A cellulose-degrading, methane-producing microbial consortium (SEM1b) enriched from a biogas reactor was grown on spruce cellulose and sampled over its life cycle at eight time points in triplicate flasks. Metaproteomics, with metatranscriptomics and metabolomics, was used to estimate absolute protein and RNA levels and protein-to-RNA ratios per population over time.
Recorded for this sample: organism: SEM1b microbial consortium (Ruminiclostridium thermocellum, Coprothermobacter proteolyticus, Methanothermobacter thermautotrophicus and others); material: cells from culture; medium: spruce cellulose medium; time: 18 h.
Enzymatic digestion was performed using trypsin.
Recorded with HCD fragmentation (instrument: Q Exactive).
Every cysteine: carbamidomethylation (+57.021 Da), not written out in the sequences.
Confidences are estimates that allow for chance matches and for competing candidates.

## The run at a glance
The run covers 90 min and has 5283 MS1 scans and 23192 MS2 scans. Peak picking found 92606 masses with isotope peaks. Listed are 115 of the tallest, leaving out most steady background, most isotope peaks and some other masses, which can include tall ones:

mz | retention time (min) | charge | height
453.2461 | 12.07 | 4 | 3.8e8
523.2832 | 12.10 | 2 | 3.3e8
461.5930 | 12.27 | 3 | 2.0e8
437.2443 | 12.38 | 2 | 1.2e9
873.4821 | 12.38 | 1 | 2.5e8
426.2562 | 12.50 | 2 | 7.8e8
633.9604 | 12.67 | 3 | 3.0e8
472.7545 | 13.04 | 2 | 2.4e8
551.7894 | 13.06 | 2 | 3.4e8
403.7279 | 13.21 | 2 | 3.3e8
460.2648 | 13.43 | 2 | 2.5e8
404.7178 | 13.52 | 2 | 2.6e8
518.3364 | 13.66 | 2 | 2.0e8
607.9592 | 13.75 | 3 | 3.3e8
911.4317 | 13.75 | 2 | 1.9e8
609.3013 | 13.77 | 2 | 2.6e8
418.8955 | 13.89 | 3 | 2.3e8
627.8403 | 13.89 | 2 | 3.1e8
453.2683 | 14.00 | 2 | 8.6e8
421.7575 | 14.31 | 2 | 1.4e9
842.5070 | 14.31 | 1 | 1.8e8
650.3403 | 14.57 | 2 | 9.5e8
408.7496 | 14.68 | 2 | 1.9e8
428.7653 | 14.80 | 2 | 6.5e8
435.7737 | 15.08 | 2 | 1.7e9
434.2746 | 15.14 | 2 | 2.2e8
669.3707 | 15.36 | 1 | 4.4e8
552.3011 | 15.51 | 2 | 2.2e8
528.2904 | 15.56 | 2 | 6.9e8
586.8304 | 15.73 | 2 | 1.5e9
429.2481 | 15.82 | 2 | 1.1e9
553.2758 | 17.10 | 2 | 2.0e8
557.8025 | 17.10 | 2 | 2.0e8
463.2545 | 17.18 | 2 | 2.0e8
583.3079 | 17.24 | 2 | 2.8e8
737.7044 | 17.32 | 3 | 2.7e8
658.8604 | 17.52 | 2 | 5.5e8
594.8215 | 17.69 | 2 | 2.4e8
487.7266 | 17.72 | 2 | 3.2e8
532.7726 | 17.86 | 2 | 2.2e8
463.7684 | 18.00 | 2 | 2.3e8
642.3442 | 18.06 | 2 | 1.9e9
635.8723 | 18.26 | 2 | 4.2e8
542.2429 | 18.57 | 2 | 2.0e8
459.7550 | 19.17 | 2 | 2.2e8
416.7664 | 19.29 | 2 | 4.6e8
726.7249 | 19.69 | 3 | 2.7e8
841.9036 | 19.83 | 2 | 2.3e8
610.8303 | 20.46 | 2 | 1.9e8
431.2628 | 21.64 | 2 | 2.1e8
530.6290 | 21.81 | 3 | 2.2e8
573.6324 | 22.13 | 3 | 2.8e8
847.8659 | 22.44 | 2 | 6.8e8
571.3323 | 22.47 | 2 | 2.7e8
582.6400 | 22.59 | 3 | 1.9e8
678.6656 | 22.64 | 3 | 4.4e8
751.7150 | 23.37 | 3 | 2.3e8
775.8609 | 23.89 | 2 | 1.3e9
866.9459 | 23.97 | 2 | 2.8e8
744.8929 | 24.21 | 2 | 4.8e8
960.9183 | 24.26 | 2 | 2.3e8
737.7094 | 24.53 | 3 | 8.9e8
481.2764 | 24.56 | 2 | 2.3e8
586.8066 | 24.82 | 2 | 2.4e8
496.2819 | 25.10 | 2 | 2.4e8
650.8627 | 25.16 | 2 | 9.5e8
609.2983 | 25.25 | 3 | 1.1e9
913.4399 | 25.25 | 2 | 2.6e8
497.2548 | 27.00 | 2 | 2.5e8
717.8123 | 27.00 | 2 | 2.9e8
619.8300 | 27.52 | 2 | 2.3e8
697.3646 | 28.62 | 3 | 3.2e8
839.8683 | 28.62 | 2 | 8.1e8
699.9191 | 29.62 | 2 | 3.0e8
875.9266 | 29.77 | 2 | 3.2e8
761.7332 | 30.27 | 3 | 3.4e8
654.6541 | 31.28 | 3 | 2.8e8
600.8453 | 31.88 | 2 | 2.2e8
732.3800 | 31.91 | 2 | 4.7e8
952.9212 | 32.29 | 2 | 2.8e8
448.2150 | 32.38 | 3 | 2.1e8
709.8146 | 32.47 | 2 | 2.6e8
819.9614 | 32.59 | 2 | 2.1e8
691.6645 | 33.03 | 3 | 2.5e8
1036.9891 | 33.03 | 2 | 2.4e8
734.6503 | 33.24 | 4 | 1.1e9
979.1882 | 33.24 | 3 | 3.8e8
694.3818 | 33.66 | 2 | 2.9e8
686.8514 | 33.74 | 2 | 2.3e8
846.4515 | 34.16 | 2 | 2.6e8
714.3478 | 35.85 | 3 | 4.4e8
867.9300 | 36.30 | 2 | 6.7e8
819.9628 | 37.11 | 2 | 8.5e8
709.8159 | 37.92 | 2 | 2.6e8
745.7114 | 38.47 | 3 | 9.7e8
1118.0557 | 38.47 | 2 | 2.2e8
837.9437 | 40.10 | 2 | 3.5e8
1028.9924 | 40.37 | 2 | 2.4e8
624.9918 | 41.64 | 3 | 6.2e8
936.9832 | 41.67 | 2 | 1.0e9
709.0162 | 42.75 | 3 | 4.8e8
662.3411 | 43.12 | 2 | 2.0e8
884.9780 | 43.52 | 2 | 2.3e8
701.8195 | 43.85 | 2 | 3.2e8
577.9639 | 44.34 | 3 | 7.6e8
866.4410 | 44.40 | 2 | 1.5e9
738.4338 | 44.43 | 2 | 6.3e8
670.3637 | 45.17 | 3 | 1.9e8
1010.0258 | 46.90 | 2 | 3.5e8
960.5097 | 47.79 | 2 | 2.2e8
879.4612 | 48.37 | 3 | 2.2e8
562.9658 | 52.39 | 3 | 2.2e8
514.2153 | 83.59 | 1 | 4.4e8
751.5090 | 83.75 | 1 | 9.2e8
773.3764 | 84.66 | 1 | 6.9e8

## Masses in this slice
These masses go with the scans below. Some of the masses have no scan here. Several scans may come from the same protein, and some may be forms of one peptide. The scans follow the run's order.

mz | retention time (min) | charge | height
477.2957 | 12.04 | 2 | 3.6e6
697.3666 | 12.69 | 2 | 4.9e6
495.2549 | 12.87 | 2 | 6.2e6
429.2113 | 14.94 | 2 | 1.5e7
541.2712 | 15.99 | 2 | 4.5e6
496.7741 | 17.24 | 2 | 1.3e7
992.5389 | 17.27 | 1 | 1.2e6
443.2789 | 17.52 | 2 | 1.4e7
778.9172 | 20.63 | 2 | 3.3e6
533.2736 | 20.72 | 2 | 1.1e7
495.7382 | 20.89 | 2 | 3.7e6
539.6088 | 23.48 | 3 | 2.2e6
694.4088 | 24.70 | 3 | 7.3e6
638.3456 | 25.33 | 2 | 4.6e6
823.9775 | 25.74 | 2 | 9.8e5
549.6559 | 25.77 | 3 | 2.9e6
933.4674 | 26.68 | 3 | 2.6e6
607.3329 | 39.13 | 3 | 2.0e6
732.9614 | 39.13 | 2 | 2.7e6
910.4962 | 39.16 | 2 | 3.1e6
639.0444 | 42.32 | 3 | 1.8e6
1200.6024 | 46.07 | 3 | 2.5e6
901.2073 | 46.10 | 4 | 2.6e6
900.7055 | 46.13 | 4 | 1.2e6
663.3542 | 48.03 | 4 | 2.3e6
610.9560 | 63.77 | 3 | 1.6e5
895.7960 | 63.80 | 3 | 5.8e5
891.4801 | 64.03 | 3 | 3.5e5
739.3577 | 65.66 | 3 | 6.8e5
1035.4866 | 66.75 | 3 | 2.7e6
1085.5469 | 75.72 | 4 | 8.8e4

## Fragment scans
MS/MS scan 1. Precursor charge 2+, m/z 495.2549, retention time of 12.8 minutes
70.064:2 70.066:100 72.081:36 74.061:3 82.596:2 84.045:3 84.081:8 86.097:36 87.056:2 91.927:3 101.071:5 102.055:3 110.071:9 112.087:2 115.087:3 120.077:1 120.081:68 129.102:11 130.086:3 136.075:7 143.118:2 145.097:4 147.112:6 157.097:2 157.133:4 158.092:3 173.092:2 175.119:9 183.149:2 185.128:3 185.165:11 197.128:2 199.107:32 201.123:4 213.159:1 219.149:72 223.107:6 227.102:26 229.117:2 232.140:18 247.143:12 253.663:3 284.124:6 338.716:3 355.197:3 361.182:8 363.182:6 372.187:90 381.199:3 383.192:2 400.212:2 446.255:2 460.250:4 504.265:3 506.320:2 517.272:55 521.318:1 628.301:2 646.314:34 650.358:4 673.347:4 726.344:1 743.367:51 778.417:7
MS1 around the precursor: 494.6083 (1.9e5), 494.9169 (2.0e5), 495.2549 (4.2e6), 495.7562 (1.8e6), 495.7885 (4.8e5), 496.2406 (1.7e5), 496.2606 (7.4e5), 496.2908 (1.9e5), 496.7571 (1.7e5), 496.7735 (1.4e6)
Matches:
  FVPEGVEGR [0.99]
Protein: Inosine-5'-monophosphate dehydrogenase (guaB, B5Y6U0, Coprothermobacter proteolyticus)
Assigned peaks:
  70.066 Imm-P
  72.081 Imm-V
  84.045 Imm-E-H2O
  102.055 Imm-E
  112.087 Imm-R-NH3
  120.081 Imm-F
  129.102 internal GV-CO
  157.097 internal GV
  158.092 y1-NH3
  175.119 y1
  197.128 internal VP
  199.107 internal PE-CO
  201.123 internal VE-CO
  219.149 a2
  227.102 internal PE
  229.117 internal VE
  232.140 y2
  247.143 b2
  284.124 internal PEG
  361.182 y3
  363.182 y7-H2O(2+)
  372.187 y7(2+)
  383.192 internal VPEG
  460.250 y4
  517.272 y5
  628.301 y6-H2O
  646.314 y6
  726.344 y7-NH3
  743.367 y7

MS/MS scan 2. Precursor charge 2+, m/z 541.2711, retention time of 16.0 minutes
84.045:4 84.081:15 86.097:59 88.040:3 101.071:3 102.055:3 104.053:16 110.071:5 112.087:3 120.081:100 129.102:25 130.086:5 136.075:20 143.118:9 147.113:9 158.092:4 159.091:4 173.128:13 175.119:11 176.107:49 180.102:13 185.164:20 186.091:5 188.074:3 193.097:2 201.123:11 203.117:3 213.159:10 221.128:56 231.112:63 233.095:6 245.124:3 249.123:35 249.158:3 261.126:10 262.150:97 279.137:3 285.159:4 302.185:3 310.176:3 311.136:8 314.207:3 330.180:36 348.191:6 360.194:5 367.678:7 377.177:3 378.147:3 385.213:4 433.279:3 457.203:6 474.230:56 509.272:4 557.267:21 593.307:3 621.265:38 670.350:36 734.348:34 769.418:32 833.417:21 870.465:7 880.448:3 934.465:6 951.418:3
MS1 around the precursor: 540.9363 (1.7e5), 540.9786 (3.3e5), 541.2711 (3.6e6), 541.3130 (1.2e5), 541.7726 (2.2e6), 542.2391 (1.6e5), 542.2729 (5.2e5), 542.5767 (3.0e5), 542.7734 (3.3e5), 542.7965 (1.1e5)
Matches:
  FTVIM(+15.99)PDSR [0.99]
Protein: ABC-type uncharacterized transport system (Cthe_2708, A3DIX8, Acetivibrio thermocellus)
Assigned peaks:
  86.097 Imm-L/I
  88.040 Imm-D
  104.053 Imm-M
  112.087 Imm-R-NH3
  120.081 Imm-F
  158.092 y1-NH3
  173.128 internal TV-CO
  175.119 y1
  185.164 internal VI-CO
  201.123 internal TV
  213.159 internal VI
  221.128 a2
  231.112 b2-H2O
  245.124 y2-NH3
  249.123 b2
  261.126 internal IM(+15.99)
  262.150 y2
  279.137 y5-CH4SO(2+)
  311.136 y5(2+)
  314.207 internal TVI
  330.180 b3-H2O
  348.191 b3
  360.194 internal VIM(+15.99)
  367.678 y6(2+)
  377.177 y3
  457.203 y4-NH3
  474.230 y4
  509.272 prec-CH4SO(2+)
  557.267 y5-CH4SO
  621.265 y5
  670.350 y6-CH4SO
  734.348 y6
  769.418 y7-CH4SO
  833.417 y7
  870.465 y8-CH4SO
  934.465 y8

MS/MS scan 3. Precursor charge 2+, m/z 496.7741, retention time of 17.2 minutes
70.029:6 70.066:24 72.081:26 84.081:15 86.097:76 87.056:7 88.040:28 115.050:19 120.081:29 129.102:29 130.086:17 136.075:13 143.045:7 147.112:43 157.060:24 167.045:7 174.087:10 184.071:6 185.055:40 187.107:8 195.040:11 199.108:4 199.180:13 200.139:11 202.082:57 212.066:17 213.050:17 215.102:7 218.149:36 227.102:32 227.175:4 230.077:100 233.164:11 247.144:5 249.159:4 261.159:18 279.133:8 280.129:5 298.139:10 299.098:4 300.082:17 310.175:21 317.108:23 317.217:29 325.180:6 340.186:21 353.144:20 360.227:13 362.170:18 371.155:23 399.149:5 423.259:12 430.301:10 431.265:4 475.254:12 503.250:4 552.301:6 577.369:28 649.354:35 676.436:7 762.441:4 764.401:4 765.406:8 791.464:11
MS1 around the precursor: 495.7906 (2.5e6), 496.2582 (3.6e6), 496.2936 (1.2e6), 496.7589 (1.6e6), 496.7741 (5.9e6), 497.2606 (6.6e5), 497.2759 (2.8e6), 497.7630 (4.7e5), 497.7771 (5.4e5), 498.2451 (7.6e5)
Matches:
  SNDVFIVAK [0.99]
Protein: ABC-type uncharacterized transport system (Cthe_2708, A3DIX8, Acetivibrio thermocellus)
Assigned peaks:
  72.081 Imm-V
  84.081 Imm-K-NH3
  86.097 Imm-L/I
  87.056 Imm-N
  88.040 Imm-D
  120.081 Imm-F
  129.102 y1-H2O
  130.086 y1-NH3
  147.112 y1
  174.087 a2
  184.071 b2-H2O
  185.055 b2-NH3
  187.107 internal DV-CO
  200.139 y2-H2O
  202.082 b2
  215.102 internal DV
  218.149 y2
  230.077 internal ND
  233.164 internal FI-CO
  247.144 internal VF
  261.159 internal FI
  299.098 b3-H2O
  300.082 b3-NH3
  317.108 b3
  317.217 y3
  360.227 internal VFI
  362.170 internal DVF
  399.149 b4-NH3
  430.301 y4
  431.265 internal FIVA
  475.254 internal DVFI
  577.369 y5
  676.436 y6
  791.464 y7

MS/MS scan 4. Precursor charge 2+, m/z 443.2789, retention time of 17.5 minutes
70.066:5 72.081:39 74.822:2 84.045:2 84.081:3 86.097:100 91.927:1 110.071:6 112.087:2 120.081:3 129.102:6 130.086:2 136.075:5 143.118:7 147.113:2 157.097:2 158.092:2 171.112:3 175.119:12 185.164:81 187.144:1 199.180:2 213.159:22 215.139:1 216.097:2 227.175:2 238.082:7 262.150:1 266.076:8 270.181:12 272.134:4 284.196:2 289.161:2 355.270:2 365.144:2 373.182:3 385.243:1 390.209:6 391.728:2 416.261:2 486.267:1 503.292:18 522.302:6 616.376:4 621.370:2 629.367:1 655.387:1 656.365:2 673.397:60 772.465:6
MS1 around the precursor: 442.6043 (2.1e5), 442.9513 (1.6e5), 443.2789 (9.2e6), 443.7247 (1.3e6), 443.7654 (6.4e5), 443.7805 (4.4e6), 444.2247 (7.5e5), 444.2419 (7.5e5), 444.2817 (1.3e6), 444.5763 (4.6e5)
Matches:
  LVGIITNR [0.80]
  LVGILTNR [0.20]
Mass alone cannot separate the I and L versions.
Protein: Inosine-5'-monophosphate dehydrogenase (guaB, B5Y6U0, Coprothermobacter proteolyticus)
Assigned peaks for the leading candidate:
  72.081 Imm-V
  86.097 Imm-L/I
  112.087 Imm-R-NH3
  129.102 internal VG-CO
  143.118 internal GI-CO
  157.097 internal VG
  158.092 y1-NH3
  171.112 internal GI
  175.119 y1
  185.164 a2
  187.144 internal IT-CO
  199.180 internal II-CO
  213.159 b2
  215.139 internal IT
  216.097 internal TN
  227.175 internal II
  270.181 b3
  272.134 y2-NH3
  284.196 internal GII
  289.161 y2
  373.182 y3-NH3
  385.243 internal GIIT
  390.209 y3
  486.267 y4-NH3
  503.292 y4
  616.376 y5
  655.387 y6-H2O
  656.365 y6-NH3
  673.397 y6
  772.465 y7

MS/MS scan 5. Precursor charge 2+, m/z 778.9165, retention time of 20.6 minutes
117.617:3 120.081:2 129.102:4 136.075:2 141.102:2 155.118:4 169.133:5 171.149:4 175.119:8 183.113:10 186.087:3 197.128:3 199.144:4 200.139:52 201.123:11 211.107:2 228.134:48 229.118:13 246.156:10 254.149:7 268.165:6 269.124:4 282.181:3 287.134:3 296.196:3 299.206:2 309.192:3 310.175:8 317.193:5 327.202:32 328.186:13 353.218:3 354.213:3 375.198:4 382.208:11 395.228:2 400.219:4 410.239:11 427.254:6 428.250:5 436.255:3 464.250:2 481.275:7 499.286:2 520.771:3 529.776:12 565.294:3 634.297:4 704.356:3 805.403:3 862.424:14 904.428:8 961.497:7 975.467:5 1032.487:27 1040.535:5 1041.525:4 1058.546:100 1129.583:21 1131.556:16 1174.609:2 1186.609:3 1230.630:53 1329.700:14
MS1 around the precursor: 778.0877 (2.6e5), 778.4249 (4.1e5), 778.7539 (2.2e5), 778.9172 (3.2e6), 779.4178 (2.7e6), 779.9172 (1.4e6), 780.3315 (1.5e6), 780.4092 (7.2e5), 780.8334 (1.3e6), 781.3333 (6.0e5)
Matches:
  NLVTAPVGTSLEEAR [0.99]
Protein: Inosine-5'-monophosphate dehydrogenase (guaB, B5Y6U0, Coprothermobacter proteolyticus)
Assigned peaks:
  169.133 internal PV-CO
  175.119 y1
  183.113 internal VT-H2O
  197.128 internal PV
  200.139 a2
  201.123 internal VT
  211.107 b2-NH3
  228.134 b2
  246.156 y2
  254.149 internal PVG
  268.165 internal APV
  299.206 a3
  309.192 b3-H2O
  310.175 b3-NH3
  327.202 b3
  375.198 y3
  410.239 b4-H2O
  428.250 b4
  481.275 b5-H2O
  499.286 b5
  520.771 y10-H2O(2+)
  529.776 y10(2+)
  565.294 y11(2+)
  704.356 y6
  805.403 y7
  862.424 y8
  961.497 y9
  1040.535 y10-H2O
  1041.525 y10-NH3
  1058.546 y10
  1129.583 y11
  1230.630 y12
  1329.700 y13

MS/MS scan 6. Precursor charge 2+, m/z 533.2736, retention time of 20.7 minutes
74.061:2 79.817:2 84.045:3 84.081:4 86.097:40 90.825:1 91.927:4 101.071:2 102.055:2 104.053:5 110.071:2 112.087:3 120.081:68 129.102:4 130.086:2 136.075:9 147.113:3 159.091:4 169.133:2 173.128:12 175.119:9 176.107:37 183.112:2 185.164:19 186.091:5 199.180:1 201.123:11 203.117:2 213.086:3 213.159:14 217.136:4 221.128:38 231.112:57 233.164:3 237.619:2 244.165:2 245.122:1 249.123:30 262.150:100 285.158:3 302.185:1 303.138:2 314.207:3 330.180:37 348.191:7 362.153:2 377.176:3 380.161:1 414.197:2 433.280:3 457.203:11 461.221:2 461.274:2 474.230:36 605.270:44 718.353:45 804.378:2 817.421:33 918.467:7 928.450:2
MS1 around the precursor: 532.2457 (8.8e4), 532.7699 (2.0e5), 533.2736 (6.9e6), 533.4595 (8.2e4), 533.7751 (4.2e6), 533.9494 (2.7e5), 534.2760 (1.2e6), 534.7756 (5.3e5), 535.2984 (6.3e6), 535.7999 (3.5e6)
Against scan 2, the neutral mass is about 16.00 Da lighter. The peaks in common include scan 2's b2, b3, y1, y2, y3 and y4. Moved by the same mass, divided by the ion's charge: that scan's y5 to 605.270, y5(2+) to 303.138, y6 to 718.353, y7 to 817.421, y8 to 918.467.
Matches:
  FTVIMPDSR [0.99]
Protein: ABC-type uncharacterized transport system (Cthe_2708, A3DIX8, Acetivibrio thermocellus)
Assigned peaks:
  74.061 Imm-T
  86.097 Imm-L/I
  104.053 Imm-M
  112.087 Imm-R-NH3
  120.081 Imm-F
  173.128 internal TV-CO
  175.119 y1
  183.112 internal TV-H2O
  185.164 internal VI-CO
  201.123 internal TV
  213.086 internal PD
  213.159 internal VI
  221.128 a2
  231.112 b2-H2O
  237.619 y4(2+)
  245.122 y2-NH3
  249.123 b2
  262.150 y2
  303.138 y5(2+)
  314.207 internal TVI
  330.180 b3-H2O
  348.191 b3
  377.176 y3
  433.280 a4
  457.203 y4-NH3
  461.274 b4
  474.230 y4
  605.270 y5
  718.353 y6
  817.421 y7
  918.467 y8

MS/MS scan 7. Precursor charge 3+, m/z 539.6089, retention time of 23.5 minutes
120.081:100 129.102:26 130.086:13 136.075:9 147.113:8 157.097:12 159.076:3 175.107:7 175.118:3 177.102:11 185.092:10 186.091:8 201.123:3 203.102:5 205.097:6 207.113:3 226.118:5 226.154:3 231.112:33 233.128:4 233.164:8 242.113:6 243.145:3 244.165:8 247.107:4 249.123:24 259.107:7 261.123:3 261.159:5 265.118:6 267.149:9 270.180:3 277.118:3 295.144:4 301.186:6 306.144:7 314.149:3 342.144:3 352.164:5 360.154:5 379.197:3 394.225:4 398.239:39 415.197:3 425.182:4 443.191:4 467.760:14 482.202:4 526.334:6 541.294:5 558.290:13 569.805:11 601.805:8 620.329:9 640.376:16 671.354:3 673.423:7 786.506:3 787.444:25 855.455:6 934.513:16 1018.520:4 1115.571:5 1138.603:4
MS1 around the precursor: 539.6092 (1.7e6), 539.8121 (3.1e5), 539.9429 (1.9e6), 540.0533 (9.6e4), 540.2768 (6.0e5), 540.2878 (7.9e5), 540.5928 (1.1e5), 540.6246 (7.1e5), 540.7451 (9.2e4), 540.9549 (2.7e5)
Matches:
  EFTTGFFFNKPGPK [0.99]
Protein: Peptidase U32 (Cthe_1010, A3DE63, Acetivibrio thermocellus)
Assigned peaks:
  120.081 Imm-F
  129.102 y1-H2O
  130.086 y1-NH3
  147.113 y1
  159.076 internal TG
  175.107 internal TT-CO
  177.102 internal GF-CO
  185.092 internal TT-H2O
  203.102 internal TT
  205.097 internal GF
  226.154 y2-H2O
  243.145 internal NK
  244.165 y2
  249.123 a2
  259.107 b2-H2O
  267.149 internal FF-CO
  277.118 b2
  295.144 internal FF
  301.186 y3
  306.144 internal TGF
  352.164 internal GFF
  360.154 b3-H2O
  394.225 y7(2+)
  398.239 y4
  467.760 y8(2+)
  526.334 y5
  541.294 y9(2+)
  569.805 y10(2+)
  620.329 y11(2+)
  640.376 y6
  787.444 y7
  934.513 y8
  1138.603 y10

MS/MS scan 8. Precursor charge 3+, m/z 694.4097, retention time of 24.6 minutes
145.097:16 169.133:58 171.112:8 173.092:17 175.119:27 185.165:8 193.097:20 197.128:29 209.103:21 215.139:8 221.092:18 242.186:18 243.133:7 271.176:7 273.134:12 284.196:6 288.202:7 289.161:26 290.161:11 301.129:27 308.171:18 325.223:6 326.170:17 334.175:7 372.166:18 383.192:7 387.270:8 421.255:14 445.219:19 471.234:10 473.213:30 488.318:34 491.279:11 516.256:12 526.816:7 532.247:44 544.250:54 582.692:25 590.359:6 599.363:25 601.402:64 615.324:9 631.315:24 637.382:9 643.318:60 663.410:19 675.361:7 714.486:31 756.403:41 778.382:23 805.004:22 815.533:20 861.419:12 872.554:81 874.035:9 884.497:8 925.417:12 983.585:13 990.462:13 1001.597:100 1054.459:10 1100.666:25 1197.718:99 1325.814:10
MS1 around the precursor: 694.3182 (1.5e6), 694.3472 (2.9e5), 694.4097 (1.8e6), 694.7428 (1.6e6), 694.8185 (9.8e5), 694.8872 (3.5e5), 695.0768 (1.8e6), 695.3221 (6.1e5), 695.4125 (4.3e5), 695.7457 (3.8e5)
Matches: not identified

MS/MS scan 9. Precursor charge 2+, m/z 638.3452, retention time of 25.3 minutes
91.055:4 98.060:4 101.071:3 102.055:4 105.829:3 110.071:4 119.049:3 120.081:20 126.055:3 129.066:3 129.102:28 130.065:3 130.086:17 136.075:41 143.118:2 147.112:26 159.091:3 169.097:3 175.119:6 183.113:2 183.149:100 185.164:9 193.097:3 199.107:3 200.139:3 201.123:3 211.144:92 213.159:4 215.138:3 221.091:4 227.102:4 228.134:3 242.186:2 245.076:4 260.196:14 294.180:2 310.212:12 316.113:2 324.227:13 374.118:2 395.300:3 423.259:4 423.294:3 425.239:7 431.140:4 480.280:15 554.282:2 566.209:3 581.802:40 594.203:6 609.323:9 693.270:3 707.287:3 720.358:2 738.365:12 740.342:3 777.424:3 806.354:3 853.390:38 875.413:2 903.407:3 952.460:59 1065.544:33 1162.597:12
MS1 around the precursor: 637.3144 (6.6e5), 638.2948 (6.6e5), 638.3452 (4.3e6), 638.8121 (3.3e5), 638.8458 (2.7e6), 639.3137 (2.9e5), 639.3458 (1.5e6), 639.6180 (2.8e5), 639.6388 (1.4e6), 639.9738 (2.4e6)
Matches:
  LPLVDEEGYLK [0.99]
Protein: Inosine-5'-monophosphate dehydrogenase (guaB, B5Y6U0, Coprothermobacter proteolyticus)
Assigned peaks:
  102.055 Imm-E
  129.102 y1-H2O
  130.086 y1-NH3
  136.075 Imm-Y
  147.112 y1
  183.149 a2
  185.164 internal LV-CO
  193.097 internal GY-CO
  211.144 b2
  213.159 internal LV
  221.091 internal GY
  242.186 y2-H2O
  245.076 internal DE
  260.196 y2
  310.212 internal PLV
  316.113 internal EEG
  324.227 b3
  374.118 internal DEE
  395.300 a4
  423.259 y3
  423.294 b4
  425.239 internal PLVD
  431.140 internal DEEG
  480.280 y4
  554.282 internal PLVDE
  581.802 y10(2+)
  609.323 y5
  720.358 y6-H2O
  738.365 y6
  853.390 y7
  952.460 y8
  1065.544 y9
  1162.597 y10

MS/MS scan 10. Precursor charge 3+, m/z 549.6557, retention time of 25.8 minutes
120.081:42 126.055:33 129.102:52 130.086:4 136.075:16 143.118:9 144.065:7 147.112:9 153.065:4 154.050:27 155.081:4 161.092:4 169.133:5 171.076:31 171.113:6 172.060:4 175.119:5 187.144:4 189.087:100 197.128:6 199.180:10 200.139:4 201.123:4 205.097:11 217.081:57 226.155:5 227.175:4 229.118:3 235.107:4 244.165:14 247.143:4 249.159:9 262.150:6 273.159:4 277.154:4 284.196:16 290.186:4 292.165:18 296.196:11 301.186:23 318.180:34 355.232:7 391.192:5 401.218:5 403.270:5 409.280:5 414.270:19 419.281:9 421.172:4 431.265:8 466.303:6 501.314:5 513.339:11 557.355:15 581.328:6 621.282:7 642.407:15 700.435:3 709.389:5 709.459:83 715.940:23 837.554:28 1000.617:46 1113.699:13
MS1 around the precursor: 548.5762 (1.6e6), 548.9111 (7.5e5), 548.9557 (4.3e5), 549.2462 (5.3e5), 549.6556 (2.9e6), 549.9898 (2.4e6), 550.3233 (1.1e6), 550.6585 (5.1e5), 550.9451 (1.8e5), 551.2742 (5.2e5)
Matches:
  SEFGIIYKPVVLGPK [0.99]
Protein: Inosine-5'-monophosphate dehydrogenase (guaB, B5Y6U0, Coprothermobacter proteolyticus)
Assigned peaks:
  120.081 Imm-F
  129.102 y1-H2O
  130.086 y1-NH3
  136.075 Imm-Y
  143.118 internal GI-CO
  147.112 y1
  155.081 internal GP
  169.133 internal PV-CO
  171.113 internal GI
  189.087 a2
  197.128 internal PV
  199.180 internal II-CO
  205.097 internal FG
  217.081 b2
  226.155 y2-H2O
  227.175 internal II
  244.165 y2
  249.159 internal IY-CO
  277.154 internal IY
  284.196 internal GII
  292.165 internal YK
  296.196 internal PVV
  301.186 y3
  318.180 internal FGI
  355.232 y7(2+)
  409.280 internal PVVL
  414.270 y4
  419.281 y8(2+)
  421.172 b4
  431.265 internal FGII
  466.303 internal PVVLG
  513.339 y5
  557.355 y10(2+)
  642.407 y12(2+)
  709.459 y7
  715.940 y13(2+)
  837.554 y8
  1000.617 y9
  1113.699 y10

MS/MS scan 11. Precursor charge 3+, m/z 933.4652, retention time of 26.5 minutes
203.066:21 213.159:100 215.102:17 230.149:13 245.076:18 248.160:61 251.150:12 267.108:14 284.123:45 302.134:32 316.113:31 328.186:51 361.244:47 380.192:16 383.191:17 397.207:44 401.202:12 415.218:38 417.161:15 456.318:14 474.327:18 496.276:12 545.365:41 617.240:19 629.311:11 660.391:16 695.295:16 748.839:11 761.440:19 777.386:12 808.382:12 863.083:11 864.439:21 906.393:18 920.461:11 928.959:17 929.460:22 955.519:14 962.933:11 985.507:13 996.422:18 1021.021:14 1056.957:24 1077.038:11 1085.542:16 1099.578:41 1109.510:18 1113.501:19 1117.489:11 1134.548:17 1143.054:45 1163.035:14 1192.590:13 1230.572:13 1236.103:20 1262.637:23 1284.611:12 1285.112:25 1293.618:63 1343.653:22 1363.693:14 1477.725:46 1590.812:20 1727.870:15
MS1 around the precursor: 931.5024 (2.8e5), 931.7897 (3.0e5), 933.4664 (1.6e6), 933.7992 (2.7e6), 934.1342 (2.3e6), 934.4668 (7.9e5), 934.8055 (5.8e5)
Matches: unassigned

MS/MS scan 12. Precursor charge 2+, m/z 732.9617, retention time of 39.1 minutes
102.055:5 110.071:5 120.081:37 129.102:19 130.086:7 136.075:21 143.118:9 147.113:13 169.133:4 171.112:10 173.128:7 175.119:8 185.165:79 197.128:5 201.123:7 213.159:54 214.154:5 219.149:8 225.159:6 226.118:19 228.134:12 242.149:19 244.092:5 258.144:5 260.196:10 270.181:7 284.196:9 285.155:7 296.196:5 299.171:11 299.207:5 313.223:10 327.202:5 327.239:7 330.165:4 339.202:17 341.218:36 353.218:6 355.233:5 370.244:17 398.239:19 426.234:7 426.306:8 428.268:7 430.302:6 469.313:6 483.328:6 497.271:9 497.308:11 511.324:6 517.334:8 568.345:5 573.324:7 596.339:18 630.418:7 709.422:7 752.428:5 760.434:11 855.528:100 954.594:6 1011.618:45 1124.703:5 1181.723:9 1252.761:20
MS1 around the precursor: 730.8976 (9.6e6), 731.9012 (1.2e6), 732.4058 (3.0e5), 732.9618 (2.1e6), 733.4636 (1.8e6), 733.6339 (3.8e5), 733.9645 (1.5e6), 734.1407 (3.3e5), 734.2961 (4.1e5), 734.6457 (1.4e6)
Matches:
  VIAGIGVPQLSAVLK [0.99]
Protein: Inosine-5'-monophosphate dehydrogenase (guaB, B5Y6U0, Coprothermobacter proteolyticus)
Assigned peaks:
  129.102 y1-H2O
  130.086 y1-NH3
  143.118 internal GI-CO
  147.113 y1
  169.133 internal VP-CO
  171.112 internal GI
  173.128 internal LS-CO
  185.165 a2
  197.128 internal VP
  201.123 internal LS
  213.159 b2
  214.154 internal QL-CO
  226.118 internal PQ
  228.134 internal GIG
  242.149 internal QL
  258.144 internal SAV
  260.196 y2
  270.181 internal IGV
  284.196 b3
  299.171 internal AGIG
  313.223 a4
  327.202 internal GIGV
  339.202 internal PQL
  341.218 b4
  355.233 internal IAGI
  426.234 internal PQLS
  428.268 y8(2+)
  430.302 y4
  483.328 a6
  497.271 internal PQLSA
  497.308 y10-H2O(2+)
  511.324 b6
  517.334 y5
  596.339 internal PQLSAV
  630.418 y6
  855.528 y8
  954.594 y9
  1011.618 y10
  1124.703 y11
  1181.723 y12
  1252.761 y13

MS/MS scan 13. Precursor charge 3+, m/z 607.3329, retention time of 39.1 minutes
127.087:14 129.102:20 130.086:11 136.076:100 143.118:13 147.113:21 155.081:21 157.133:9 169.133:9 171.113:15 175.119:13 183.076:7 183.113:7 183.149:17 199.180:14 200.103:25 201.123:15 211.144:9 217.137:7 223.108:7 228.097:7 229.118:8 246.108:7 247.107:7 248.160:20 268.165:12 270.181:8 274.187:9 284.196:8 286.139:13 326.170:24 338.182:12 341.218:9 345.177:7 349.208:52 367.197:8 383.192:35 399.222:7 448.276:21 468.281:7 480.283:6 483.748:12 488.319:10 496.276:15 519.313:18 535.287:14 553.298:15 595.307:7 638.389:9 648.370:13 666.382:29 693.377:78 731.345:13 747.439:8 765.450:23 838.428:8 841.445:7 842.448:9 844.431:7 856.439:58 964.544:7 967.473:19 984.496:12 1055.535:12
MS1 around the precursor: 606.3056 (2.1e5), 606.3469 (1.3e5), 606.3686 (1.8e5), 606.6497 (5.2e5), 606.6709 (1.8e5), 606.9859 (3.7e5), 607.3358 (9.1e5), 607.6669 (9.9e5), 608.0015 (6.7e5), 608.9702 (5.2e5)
Matches:
  GPLDIGLVAQYSSAVTTK [0.99]
Protein: ABC-type uncharacterized transport system (Cthe_2708, A3DIX8, Acetivibrio thermocellus)
Assigned peaks:
  127.087 a2
  129.102 y1-H2O
  130.086 y1-NH3
  136.076 Imm-Y
  143.118 internal IG-CO
  147.113 y1
  155.081 b2
  171.113 internal IG
  183.113 internal VT-H2O
  183.149 internal PL-CO
  200.103 internal AQ
  201.123 internal VT
  211.144 internal PL
  228.097 internal SSA-H2O
  229.118 internal LD
  246.108 internal SSA
  248.160 y2
  268.165 b3
  270.181 internal GLV
  286.139 internal DIG
  326.170 internal PLD
  341.218 internal GLVA
  345.177 internal SSAV
  349.208 y3
  383.192 b4
  399.222 internal LDIG
  448.276 y4
  468.281 a5
  483.748 y9-H2O(2+)
  496.276 b5
  519.313 y5
  535.287 b6-H2O
  553.298 b6
  638.389 a7
  648.370 b7-H2O
  666.382 b7
  693.377 y7
  747.439 b8-H2O
  765.450 b8
  838.428 y8-H2O
  856.439 y8
  964.544 b10
  967.473 y9-NH3
  984.496 y9
  1055.535 y10
Further peaks fit a co-eluting peptide: IIGYNTSEVFVDLGYK (3+, m/z 606.65): b3 284.196, y3 367.197, y4 480.283, y5 595.307, y7 841.445

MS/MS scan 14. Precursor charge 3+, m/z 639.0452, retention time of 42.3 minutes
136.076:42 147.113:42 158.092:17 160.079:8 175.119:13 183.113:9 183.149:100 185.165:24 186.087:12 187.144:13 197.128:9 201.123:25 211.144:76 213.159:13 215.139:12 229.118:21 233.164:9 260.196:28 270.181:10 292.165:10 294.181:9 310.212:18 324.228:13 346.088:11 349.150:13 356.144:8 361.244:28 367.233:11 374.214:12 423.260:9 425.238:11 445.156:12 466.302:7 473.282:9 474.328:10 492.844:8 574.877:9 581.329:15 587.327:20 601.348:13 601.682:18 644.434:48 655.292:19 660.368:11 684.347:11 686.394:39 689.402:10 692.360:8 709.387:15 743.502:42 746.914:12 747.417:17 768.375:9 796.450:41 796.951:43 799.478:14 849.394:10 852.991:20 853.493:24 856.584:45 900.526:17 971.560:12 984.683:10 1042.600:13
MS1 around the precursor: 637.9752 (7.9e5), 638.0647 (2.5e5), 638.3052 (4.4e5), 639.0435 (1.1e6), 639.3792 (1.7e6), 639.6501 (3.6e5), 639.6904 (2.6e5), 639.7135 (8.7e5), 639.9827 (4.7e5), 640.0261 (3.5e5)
Matches:
  LPLVDE(+14.02)EGYLKGLITIK [0.35]
  LPLVDEE(+14.02)GYLKGLITIK [0.35]
  LPLVDEEGYLK(+14.02)GLITIK [0.10]
  LPLVD(+14.02)EEGYLKGLITIK [0.10]
The fragments leave the site open.
Protein: Inosine-5'-monophosphate dehydrogenase (guaB, B5Y6U0, Coprothermobacter proteolyticus)
Assigned peaks for the leading candidate:
  136.076 Imm-Y
  147.113 y1
  183.149 a2
  211.144 b2
  260.196 y2
  310.212 internal PLV
  324.228 b3
  361.244 y3
  425.238 internal PLVD
  445.156 internal DE(+14.02)EG
  474.328 y4
  601.348 y16(3+)
  601.682 y16(3+) iso1
  644.434 y6
  689.402 y12(2+)
  746.914 y13(2+)
  747.417 y13(2+) iso1
  796.450 y14(2+)
  796.951 y14(2+) iso1
  852.991 y15(2+)
  853.493 y15(2+) iso1

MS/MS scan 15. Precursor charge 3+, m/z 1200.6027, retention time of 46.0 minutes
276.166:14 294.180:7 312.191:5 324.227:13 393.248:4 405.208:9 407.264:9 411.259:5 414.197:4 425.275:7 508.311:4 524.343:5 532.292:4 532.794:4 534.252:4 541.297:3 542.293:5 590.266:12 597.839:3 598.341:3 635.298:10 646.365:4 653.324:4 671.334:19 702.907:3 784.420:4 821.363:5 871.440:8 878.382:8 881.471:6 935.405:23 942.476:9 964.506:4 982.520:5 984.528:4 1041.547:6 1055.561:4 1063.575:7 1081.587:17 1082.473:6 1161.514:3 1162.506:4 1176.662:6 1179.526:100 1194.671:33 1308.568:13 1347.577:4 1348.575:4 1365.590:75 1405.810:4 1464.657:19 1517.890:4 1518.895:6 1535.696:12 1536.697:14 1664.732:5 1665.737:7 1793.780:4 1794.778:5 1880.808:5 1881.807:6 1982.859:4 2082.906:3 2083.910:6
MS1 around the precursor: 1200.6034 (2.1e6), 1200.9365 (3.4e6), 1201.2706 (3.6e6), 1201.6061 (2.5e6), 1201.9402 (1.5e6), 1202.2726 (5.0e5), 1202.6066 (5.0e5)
Matches:
  LANDKEPLTVLPLLTTSEEAVGEPFGGGETEETR [0.99]
Protein: ABC-type uncharacterized transport system (Cthe_2708, A3DIX8, Acetivibrio thermocellus)
Assigned peaks:
  276.166 y2
  294.180 internal PLT-H2O
  312.191 internal PLT
  324.227 internal LPL
  405.208 y3
  411.259 internal PLTV
  414.197 b4
  425.275 internal PLLT
  524.343 internal PLTVL
  532.292 b10-H2O(2+)
  532.794 b10-H2O(2+) iso1
  534.252 y4
  541.297 b10(2+)
  542.293 b5
  590.266 y11(2+)
  597.839 b11(2+)
  598.341 b11(2+) iso1
  635.298 y5
  646.365 b12(2+)
  653.324 b6-H2O
  671.334 b6
  702.907 b13(2+)
  821.363 y7
  878.382 y8
  881.471 b8
  935.405 y9
  964.506 b9-H2O
  982.520 b9
  1063.575 b10-H2O
  1081.587 b10
  1082.473 y10
  1161.514 y11-H2O
  1162.506 y11-NH3
  1176.662 b11-H2O
  1179.526 y11
  1194.671 b11
  1308.568 y12
  1347.577 y13-H2O
  1348.575 y13-NH3
  1365.590 y13
  1464.657 y14
  1517.890 b14
  1518.895 b14 iso1
  1535.696 y15
  1536.697 y15 iso1
  1664.732 y16
  1665.737 y16 iso1
  1793.780 y17
  1794.778 y17 iso1
  1880.808 y18
  1881.807 y18 iso1
  2082.906 y20
  2083.910 y20 iso1

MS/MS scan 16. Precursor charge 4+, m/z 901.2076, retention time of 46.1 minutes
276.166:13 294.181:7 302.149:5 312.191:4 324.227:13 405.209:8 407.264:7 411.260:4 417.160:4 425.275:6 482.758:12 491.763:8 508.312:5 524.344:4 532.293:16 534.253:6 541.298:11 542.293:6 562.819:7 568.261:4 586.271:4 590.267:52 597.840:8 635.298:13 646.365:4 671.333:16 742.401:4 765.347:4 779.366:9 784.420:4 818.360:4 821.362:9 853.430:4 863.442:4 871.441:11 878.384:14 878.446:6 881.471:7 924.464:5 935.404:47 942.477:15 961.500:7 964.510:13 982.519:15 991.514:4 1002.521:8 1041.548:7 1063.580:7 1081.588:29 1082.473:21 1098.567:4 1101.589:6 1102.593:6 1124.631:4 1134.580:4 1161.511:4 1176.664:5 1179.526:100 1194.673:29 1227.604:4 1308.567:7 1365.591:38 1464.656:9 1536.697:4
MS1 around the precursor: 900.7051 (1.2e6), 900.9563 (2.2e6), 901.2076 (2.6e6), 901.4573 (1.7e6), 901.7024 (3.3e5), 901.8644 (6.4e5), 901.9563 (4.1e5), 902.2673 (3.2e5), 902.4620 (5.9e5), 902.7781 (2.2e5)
Matches:
  LANDKEPLTVLPLLTTSEEAVGEPFGGGETEETR selected as M+2 [0.99]
Protein: ABC-type uncharacterized transport system (Cthe_2708, A3DIX8, Acetivibrio thermocellus)
Assigned peaks:
  276.166 y2
  294.181 internal PLT-H2O
  302.149 internal PFG
  312.191 internal PLT
  324.227 internal LPL
  405.209 y3
  411.260 internal PLTV
  417.160 internal SEEA
  425.275 internal PLLT
  482.758 b9-H2O(2+)
  491.763 b9(2+)
  524.344 internal PLTVL
  532.293 b10-H2O(2+)
  534.253 y4
  541.298 b10(2+)
  542.293 b5
  590.267 y11(2+)
  597.840 b11(2+)
  635.298 y5
  646.365 b12(2+)
  671.333 b6
  821.362 y7
  878.384 y8
  881.471 b8
  935.404 y9
  964.510 b9-H2O
  982.519 b9
  1063.580 b10-H2O
  1081.588 b10
  1082.473 y10
  1161.511 y11-H2O
  1176.664 b11-H2O
  1179.526 y11
  1194.673 b11
  1308.567 y12
  1365.591 y13
  1464.656 y14

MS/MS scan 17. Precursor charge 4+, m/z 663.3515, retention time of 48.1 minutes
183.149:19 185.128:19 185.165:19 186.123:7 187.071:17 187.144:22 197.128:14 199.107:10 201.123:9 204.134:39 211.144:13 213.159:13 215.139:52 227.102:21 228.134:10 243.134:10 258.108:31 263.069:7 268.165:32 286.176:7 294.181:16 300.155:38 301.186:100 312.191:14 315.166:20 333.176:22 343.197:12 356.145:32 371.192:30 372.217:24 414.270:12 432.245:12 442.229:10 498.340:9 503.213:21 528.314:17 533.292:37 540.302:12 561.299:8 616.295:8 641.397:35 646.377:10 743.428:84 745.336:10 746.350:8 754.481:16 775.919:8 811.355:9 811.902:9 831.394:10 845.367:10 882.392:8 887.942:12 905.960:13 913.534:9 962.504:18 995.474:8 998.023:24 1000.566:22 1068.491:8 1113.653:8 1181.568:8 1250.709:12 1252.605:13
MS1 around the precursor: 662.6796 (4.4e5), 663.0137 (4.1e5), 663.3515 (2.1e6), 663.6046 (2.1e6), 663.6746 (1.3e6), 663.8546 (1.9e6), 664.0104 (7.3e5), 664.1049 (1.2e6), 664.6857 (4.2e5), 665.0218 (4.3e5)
Matches:
  ATLADALALMEHYHISGIPITVEGK [0.99]
Protein: Inosine-5'-monophosphate dehydrogenase (guaB, B5Y6U0, Coprothermobacter proteolyticus)
Assigned peaks:
  186.123 y2-H2O
  204.134 y2
  258.108 internal ADA
  268.165 b3-H2O
  286.176 b3
  294.181 internal PIT-H2O
  300.155 internal LAD
  312.191 internal PIT
  315.166 y3-H2O
  333.176 y3
  371.192 internal LADA
  372.217 y7(2+)
  432.245 y4
  533.292 y5
  540.302 internal PITVE
  646.377 y6
  743.428 y7
  775.919 y14(2+)
  905.960 y16(2+)
  913.534 y9
  962.504 y17(2+)
  998.023 y18(2+)
  1000.566 y10
  1113.653 y11
  1250.709 y12
Further peaks fit a co-eluting peptide: ELPEEFLNDM(+15.99)ILNLPGK (3+, m/z 663.34): b2 243.134, y3 301.186, y4 414.270, y5 528.314, y6 641.397, b6 745.336, y7 754.481

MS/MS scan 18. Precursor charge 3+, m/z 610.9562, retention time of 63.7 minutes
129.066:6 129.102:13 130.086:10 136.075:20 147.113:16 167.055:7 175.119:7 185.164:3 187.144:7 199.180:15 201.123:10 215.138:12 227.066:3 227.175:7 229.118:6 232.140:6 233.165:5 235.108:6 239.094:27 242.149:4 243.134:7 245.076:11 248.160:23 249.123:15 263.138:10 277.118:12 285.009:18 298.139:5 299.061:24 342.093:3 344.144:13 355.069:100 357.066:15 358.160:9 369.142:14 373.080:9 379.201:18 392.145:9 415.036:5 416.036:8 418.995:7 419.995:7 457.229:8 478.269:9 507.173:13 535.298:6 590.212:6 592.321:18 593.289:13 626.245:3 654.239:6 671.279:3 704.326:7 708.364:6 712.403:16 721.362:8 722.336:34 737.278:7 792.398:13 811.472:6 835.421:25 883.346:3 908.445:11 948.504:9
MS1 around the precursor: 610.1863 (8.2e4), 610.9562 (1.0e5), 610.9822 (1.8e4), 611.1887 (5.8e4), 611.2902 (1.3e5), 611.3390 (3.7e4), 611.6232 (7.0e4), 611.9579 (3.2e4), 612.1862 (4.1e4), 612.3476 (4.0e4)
Matches:
  FEDDFTQLIEDVMTK [0.99]
Protein: Inosine-5'-monophosphate dehydrogenase (guaB, B5Y6U0, Coprothermobacter proteolyticus)
Assigned peaks:
  129.102 y1-H2O
  130.086 y1-NH3
  147.113 y1
  248.160 y2
  249.123 a2
  277.118 b2
  344.144 internal EDV
  358.160 internal IED
  379.201 y3
  392.145 b3
  457.229 internal IEDV
  478.269 y4
  507.173 b4
  626.245 a5
  654.239 b5
  704.326 y6-H2O
  722.336 y6
  737.278 b6-H2O
  835.421 y7
  883.346 b7
  948.504 y8

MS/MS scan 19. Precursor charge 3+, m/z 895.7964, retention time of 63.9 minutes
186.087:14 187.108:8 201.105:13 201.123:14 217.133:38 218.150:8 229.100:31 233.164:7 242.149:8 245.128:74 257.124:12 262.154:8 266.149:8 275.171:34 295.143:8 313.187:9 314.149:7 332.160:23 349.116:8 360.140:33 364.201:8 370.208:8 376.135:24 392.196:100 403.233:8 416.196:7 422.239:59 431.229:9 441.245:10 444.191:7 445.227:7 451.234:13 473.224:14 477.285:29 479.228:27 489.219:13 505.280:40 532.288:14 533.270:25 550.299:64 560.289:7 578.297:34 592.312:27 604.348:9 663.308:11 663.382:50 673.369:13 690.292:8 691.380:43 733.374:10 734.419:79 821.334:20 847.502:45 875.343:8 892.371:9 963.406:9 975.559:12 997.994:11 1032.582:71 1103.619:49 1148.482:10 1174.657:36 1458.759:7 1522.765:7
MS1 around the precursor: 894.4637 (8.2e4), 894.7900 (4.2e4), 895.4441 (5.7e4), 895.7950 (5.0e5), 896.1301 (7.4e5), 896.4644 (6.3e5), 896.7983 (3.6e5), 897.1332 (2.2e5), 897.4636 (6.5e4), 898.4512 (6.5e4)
Matches: no confident match

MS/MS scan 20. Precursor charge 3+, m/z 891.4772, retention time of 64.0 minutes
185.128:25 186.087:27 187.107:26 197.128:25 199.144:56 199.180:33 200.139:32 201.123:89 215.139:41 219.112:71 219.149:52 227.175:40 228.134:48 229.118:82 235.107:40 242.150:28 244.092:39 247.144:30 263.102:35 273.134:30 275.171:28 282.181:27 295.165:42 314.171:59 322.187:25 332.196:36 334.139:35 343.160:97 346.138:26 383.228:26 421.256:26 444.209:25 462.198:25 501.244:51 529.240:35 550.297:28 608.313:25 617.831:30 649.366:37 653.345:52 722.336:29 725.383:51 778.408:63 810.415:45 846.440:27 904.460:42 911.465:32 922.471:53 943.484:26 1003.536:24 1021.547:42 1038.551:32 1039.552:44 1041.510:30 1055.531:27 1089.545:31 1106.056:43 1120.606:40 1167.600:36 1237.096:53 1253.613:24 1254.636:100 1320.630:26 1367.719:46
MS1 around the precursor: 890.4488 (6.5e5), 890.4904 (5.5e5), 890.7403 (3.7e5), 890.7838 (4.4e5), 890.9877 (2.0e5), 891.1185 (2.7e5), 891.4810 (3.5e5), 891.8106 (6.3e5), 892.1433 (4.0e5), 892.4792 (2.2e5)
Matches:
  VSGGLHGVGASVVNALSEFLEVEVFR [0.99]
Protein: DNA gyrase subunit B (gyrB, A3DHZ9, Acetivibrio thermocellus)
Assigned peaks:
  187.107 b2
  228.134 internal GGL
  322.187 y2
  421.256 y3
  550.297 y4
  608.313 b7
  617.831 b14(2+)
  649.366 y5
  653.345 b15(2+)
  778.408 y6
  904.460 b11-H2O
  922.471 b11
  1003.536 b12-H2O
  1021.547 b12
  1038.551 y8
  1120.606 b13
  1167.600 y9
  1254.636 y10
  1367.719 y11

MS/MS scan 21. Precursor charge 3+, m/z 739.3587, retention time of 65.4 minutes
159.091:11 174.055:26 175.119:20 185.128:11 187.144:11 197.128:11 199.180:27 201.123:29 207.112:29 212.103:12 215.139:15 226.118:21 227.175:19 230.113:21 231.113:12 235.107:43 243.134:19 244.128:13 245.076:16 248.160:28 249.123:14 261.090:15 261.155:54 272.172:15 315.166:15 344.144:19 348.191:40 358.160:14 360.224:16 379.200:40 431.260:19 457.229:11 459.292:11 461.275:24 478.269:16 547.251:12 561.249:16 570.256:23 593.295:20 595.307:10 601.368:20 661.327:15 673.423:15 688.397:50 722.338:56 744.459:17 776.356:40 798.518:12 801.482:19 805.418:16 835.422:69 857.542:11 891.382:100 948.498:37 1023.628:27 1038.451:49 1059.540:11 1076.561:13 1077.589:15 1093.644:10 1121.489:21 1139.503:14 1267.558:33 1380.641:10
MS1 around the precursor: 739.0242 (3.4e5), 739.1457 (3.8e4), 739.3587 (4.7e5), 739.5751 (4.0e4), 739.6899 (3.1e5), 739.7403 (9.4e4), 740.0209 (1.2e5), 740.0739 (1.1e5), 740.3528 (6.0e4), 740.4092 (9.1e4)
Matches:
  DIRFEDDFTQLIEDVMTK selected as M+1 [0.99]
Protein: Inosine-5'-monophosphate dehydrogenase (guaB, B5Y6U0, Coprothermobacter proteolyticus)
Assigned peaks:
  199.180 internal LI-CO
  201.123 a2
  212.103 internal TQ-H2O
  215.139 internal IE-CO
  227.175 internal LI
  230.113 internal TQ
  231.113 internal FT-H2O
  243.134 internal IE
  245.076 internal ED
  248.160 y2
  249.123 internal FT
  344.144 internal EDV
  358.160 internal IED
  379.200 y3
  457.229 internal IEDV
  478.269 y4
  561.249 b9-H2O(2+)
  570.256 b9(2+)
  593.295 y5
  661.327 b5
  722.338 y6
  776.356 b6
  835.422 y7
  891.382 b7
  948.498 y8
  1038.451 b8
  1059.540 y9-NH3
  1076.561 y9
  1121.489 b9-H2O
  1139.503 b9
  1267.558 b10
  1380.641 b11

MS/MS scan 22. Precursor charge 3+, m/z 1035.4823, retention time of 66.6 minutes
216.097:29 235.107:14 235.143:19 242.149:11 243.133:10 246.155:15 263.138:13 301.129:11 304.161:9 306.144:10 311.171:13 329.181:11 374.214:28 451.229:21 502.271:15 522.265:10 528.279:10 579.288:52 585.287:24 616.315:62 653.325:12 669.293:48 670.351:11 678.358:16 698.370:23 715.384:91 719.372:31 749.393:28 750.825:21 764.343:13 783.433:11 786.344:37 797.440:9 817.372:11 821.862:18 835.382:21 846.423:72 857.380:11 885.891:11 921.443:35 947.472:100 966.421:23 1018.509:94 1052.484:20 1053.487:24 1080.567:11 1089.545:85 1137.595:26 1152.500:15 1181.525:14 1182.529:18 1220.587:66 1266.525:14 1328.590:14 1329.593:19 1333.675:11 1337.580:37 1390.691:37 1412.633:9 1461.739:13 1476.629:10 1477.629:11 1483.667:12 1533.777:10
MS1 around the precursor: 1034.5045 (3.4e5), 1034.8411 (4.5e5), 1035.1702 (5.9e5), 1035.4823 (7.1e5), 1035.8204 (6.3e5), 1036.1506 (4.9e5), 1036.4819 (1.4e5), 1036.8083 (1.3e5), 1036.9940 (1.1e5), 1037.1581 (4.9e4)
Matches: not identified
Some peaks fit a peptide that may have been co-isolated: VYGTDDLAMWNAYAAAGLMAATMVNQGAAR (3+, m/z 1035.15): y2 246.155, b2 263.138, y4 374.214, y5 502.271, y6 616.315, y7 715.384, b7 764.343, b8 835.382, y8 846.423, y9 947.472, b9 966.421, y10 1018.509, y11 1089.545, b10 1152.500, y12 1220.587, y13 1333.675, b12 1337.580, y14 1390.691, y15 1461.739

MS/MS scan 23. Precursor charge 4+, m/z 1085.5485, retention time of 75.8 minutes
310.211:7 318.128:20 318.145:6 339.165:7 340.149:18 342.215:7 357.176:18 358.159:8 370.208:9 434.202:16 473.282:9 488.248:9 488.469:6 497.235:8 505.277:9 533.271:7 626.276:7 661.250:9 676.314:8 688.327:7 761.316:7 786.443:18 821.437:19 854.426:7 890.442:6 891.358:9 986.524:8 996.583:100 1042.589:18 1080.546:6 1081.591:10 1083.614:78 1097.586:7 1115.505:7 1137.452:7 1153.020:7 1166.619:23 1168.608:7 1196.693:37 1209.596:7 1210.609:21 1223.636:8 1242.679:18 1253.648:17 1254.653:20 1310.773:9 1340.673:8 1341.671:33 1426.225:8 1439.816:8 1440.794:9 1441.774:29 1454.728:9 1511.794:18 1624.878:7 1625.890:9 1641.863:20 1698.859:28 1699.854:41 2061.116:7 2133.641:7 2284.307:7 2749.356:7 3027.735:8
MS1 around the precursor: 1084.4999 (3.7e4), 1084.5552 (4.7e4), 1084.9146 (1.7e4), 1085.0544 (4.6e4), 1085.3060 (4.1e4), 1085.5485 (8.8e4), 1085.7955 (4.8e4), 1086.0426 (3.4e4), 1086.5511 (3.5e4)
Matches: no confident match

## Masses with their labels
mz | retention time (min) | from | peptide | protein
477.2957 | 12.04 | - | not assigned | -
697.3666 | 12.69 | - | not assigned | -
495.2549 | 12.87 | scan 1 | FVPEGVEGR | guaB
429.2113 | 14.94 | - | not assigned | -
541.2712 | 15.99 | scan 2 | FTVIM(+15.99)PDSR | ABC-type uncharacterized transport system (A3DIX8)
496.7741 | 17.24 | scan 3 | SNDVFIVAK | ABC-type uncharacterized transport system (A3DIX8)
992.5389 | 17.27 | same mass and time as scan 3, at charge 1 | SNDVFIVAK | ABC-type uncharacterized transport system (A3DIX8)
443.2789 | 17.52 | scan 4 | LVGIITNR (I or L uncertain) | guaB
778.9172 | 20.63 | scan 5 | NLVTAPVGTSLEEAR | guaB
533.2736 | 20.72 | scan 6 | FTVIMPDSR | ABC-type uncharacterized transport system (A3DIX8)
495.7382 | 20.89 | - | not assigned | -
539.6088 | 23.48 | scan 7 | EFTTGFFFNKPGPK | Peptidase U32 (A3DE63)
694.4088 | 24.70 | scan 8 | not assigned | -
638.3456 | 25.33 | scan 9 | LPLVDEEGYLK | guaB
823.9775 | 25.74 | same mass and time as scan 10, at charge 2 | SEFGIIYKPVVLGPK | guaB
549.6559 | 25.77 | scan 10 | SEFGIIYKPVVLGPK | guaB
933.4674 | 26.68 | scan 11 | not assigned | -
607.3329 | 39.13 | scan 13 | GPLDIGLVAQYSSAVTTK | ABC-type uncharacterized transport system (A3DIX8)
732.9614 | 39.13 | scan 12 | VIAGIGVPQLSAVLK | guaB
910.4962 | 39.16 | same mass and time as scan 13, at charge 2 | GPLDIGLVAQYSSAVTTK | ABC-type uncharacterized transport system (A3DIX8)
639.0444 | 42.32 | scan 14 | LPLVDE(+14.02)EGYLKGLITIK (site uncertain) | guaB
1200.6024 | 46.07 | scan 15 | LANDKEPLTVLPLLTTSEEAVGEPFGGGETEETR | ABC-type uncharacterized transport system (A3DIX8)
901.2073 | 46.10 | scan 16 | LANDKEPLTVLPLLTTSEEAVGEPFGGGETEETR selected as M+2 | ABC-type uncharacterized transport system (A3DIX8)
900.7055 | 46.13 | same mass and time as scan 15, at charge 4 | LANDKEPLTVLPLLTTSEEAVGEPFGGGETEETR | ABC-type uncharacterized transport system (A3DIX8)
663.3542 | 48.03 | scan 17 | ATLADALALMEHYHISGIPITVEGK | guaB
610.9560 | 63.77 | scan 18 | FEDDFTQLIEDVMTK | guaB
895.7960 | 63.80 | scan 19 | not assigned | -
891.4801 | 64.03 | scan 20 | VSGGLHGVGASVVNALSEFLEVEVFR | gyrB
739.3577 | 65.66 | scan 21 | DIRFEDDFTQLIEDVMTK selected as M+1 | guaB
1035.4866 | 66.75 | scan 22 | not assigned | -
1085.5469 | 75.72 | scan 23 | not assigned | -

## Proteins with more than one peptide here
- Scans 1, 4, 5, 9, 10, 12, 14, 17, 18 and 21: 10 peptides of Inosine-5'-monophosphate dehydrogenase (guaB, B5Y6U0, Coprothermobacter proteolyticus). These scans cover residues 90-155, 157-171, 182-198, 308-322 and 409-417 of its 485 residues.
- Scans 2, 3, 6, 13, 15 and 16: 4 peptides of ABC-type uncharacterized transport system (Cthe_2708, A3DIX8, Acetivibrio thermocellus). These scans cover residues 318-326, 331-382 and 422-430 of its 473 residues.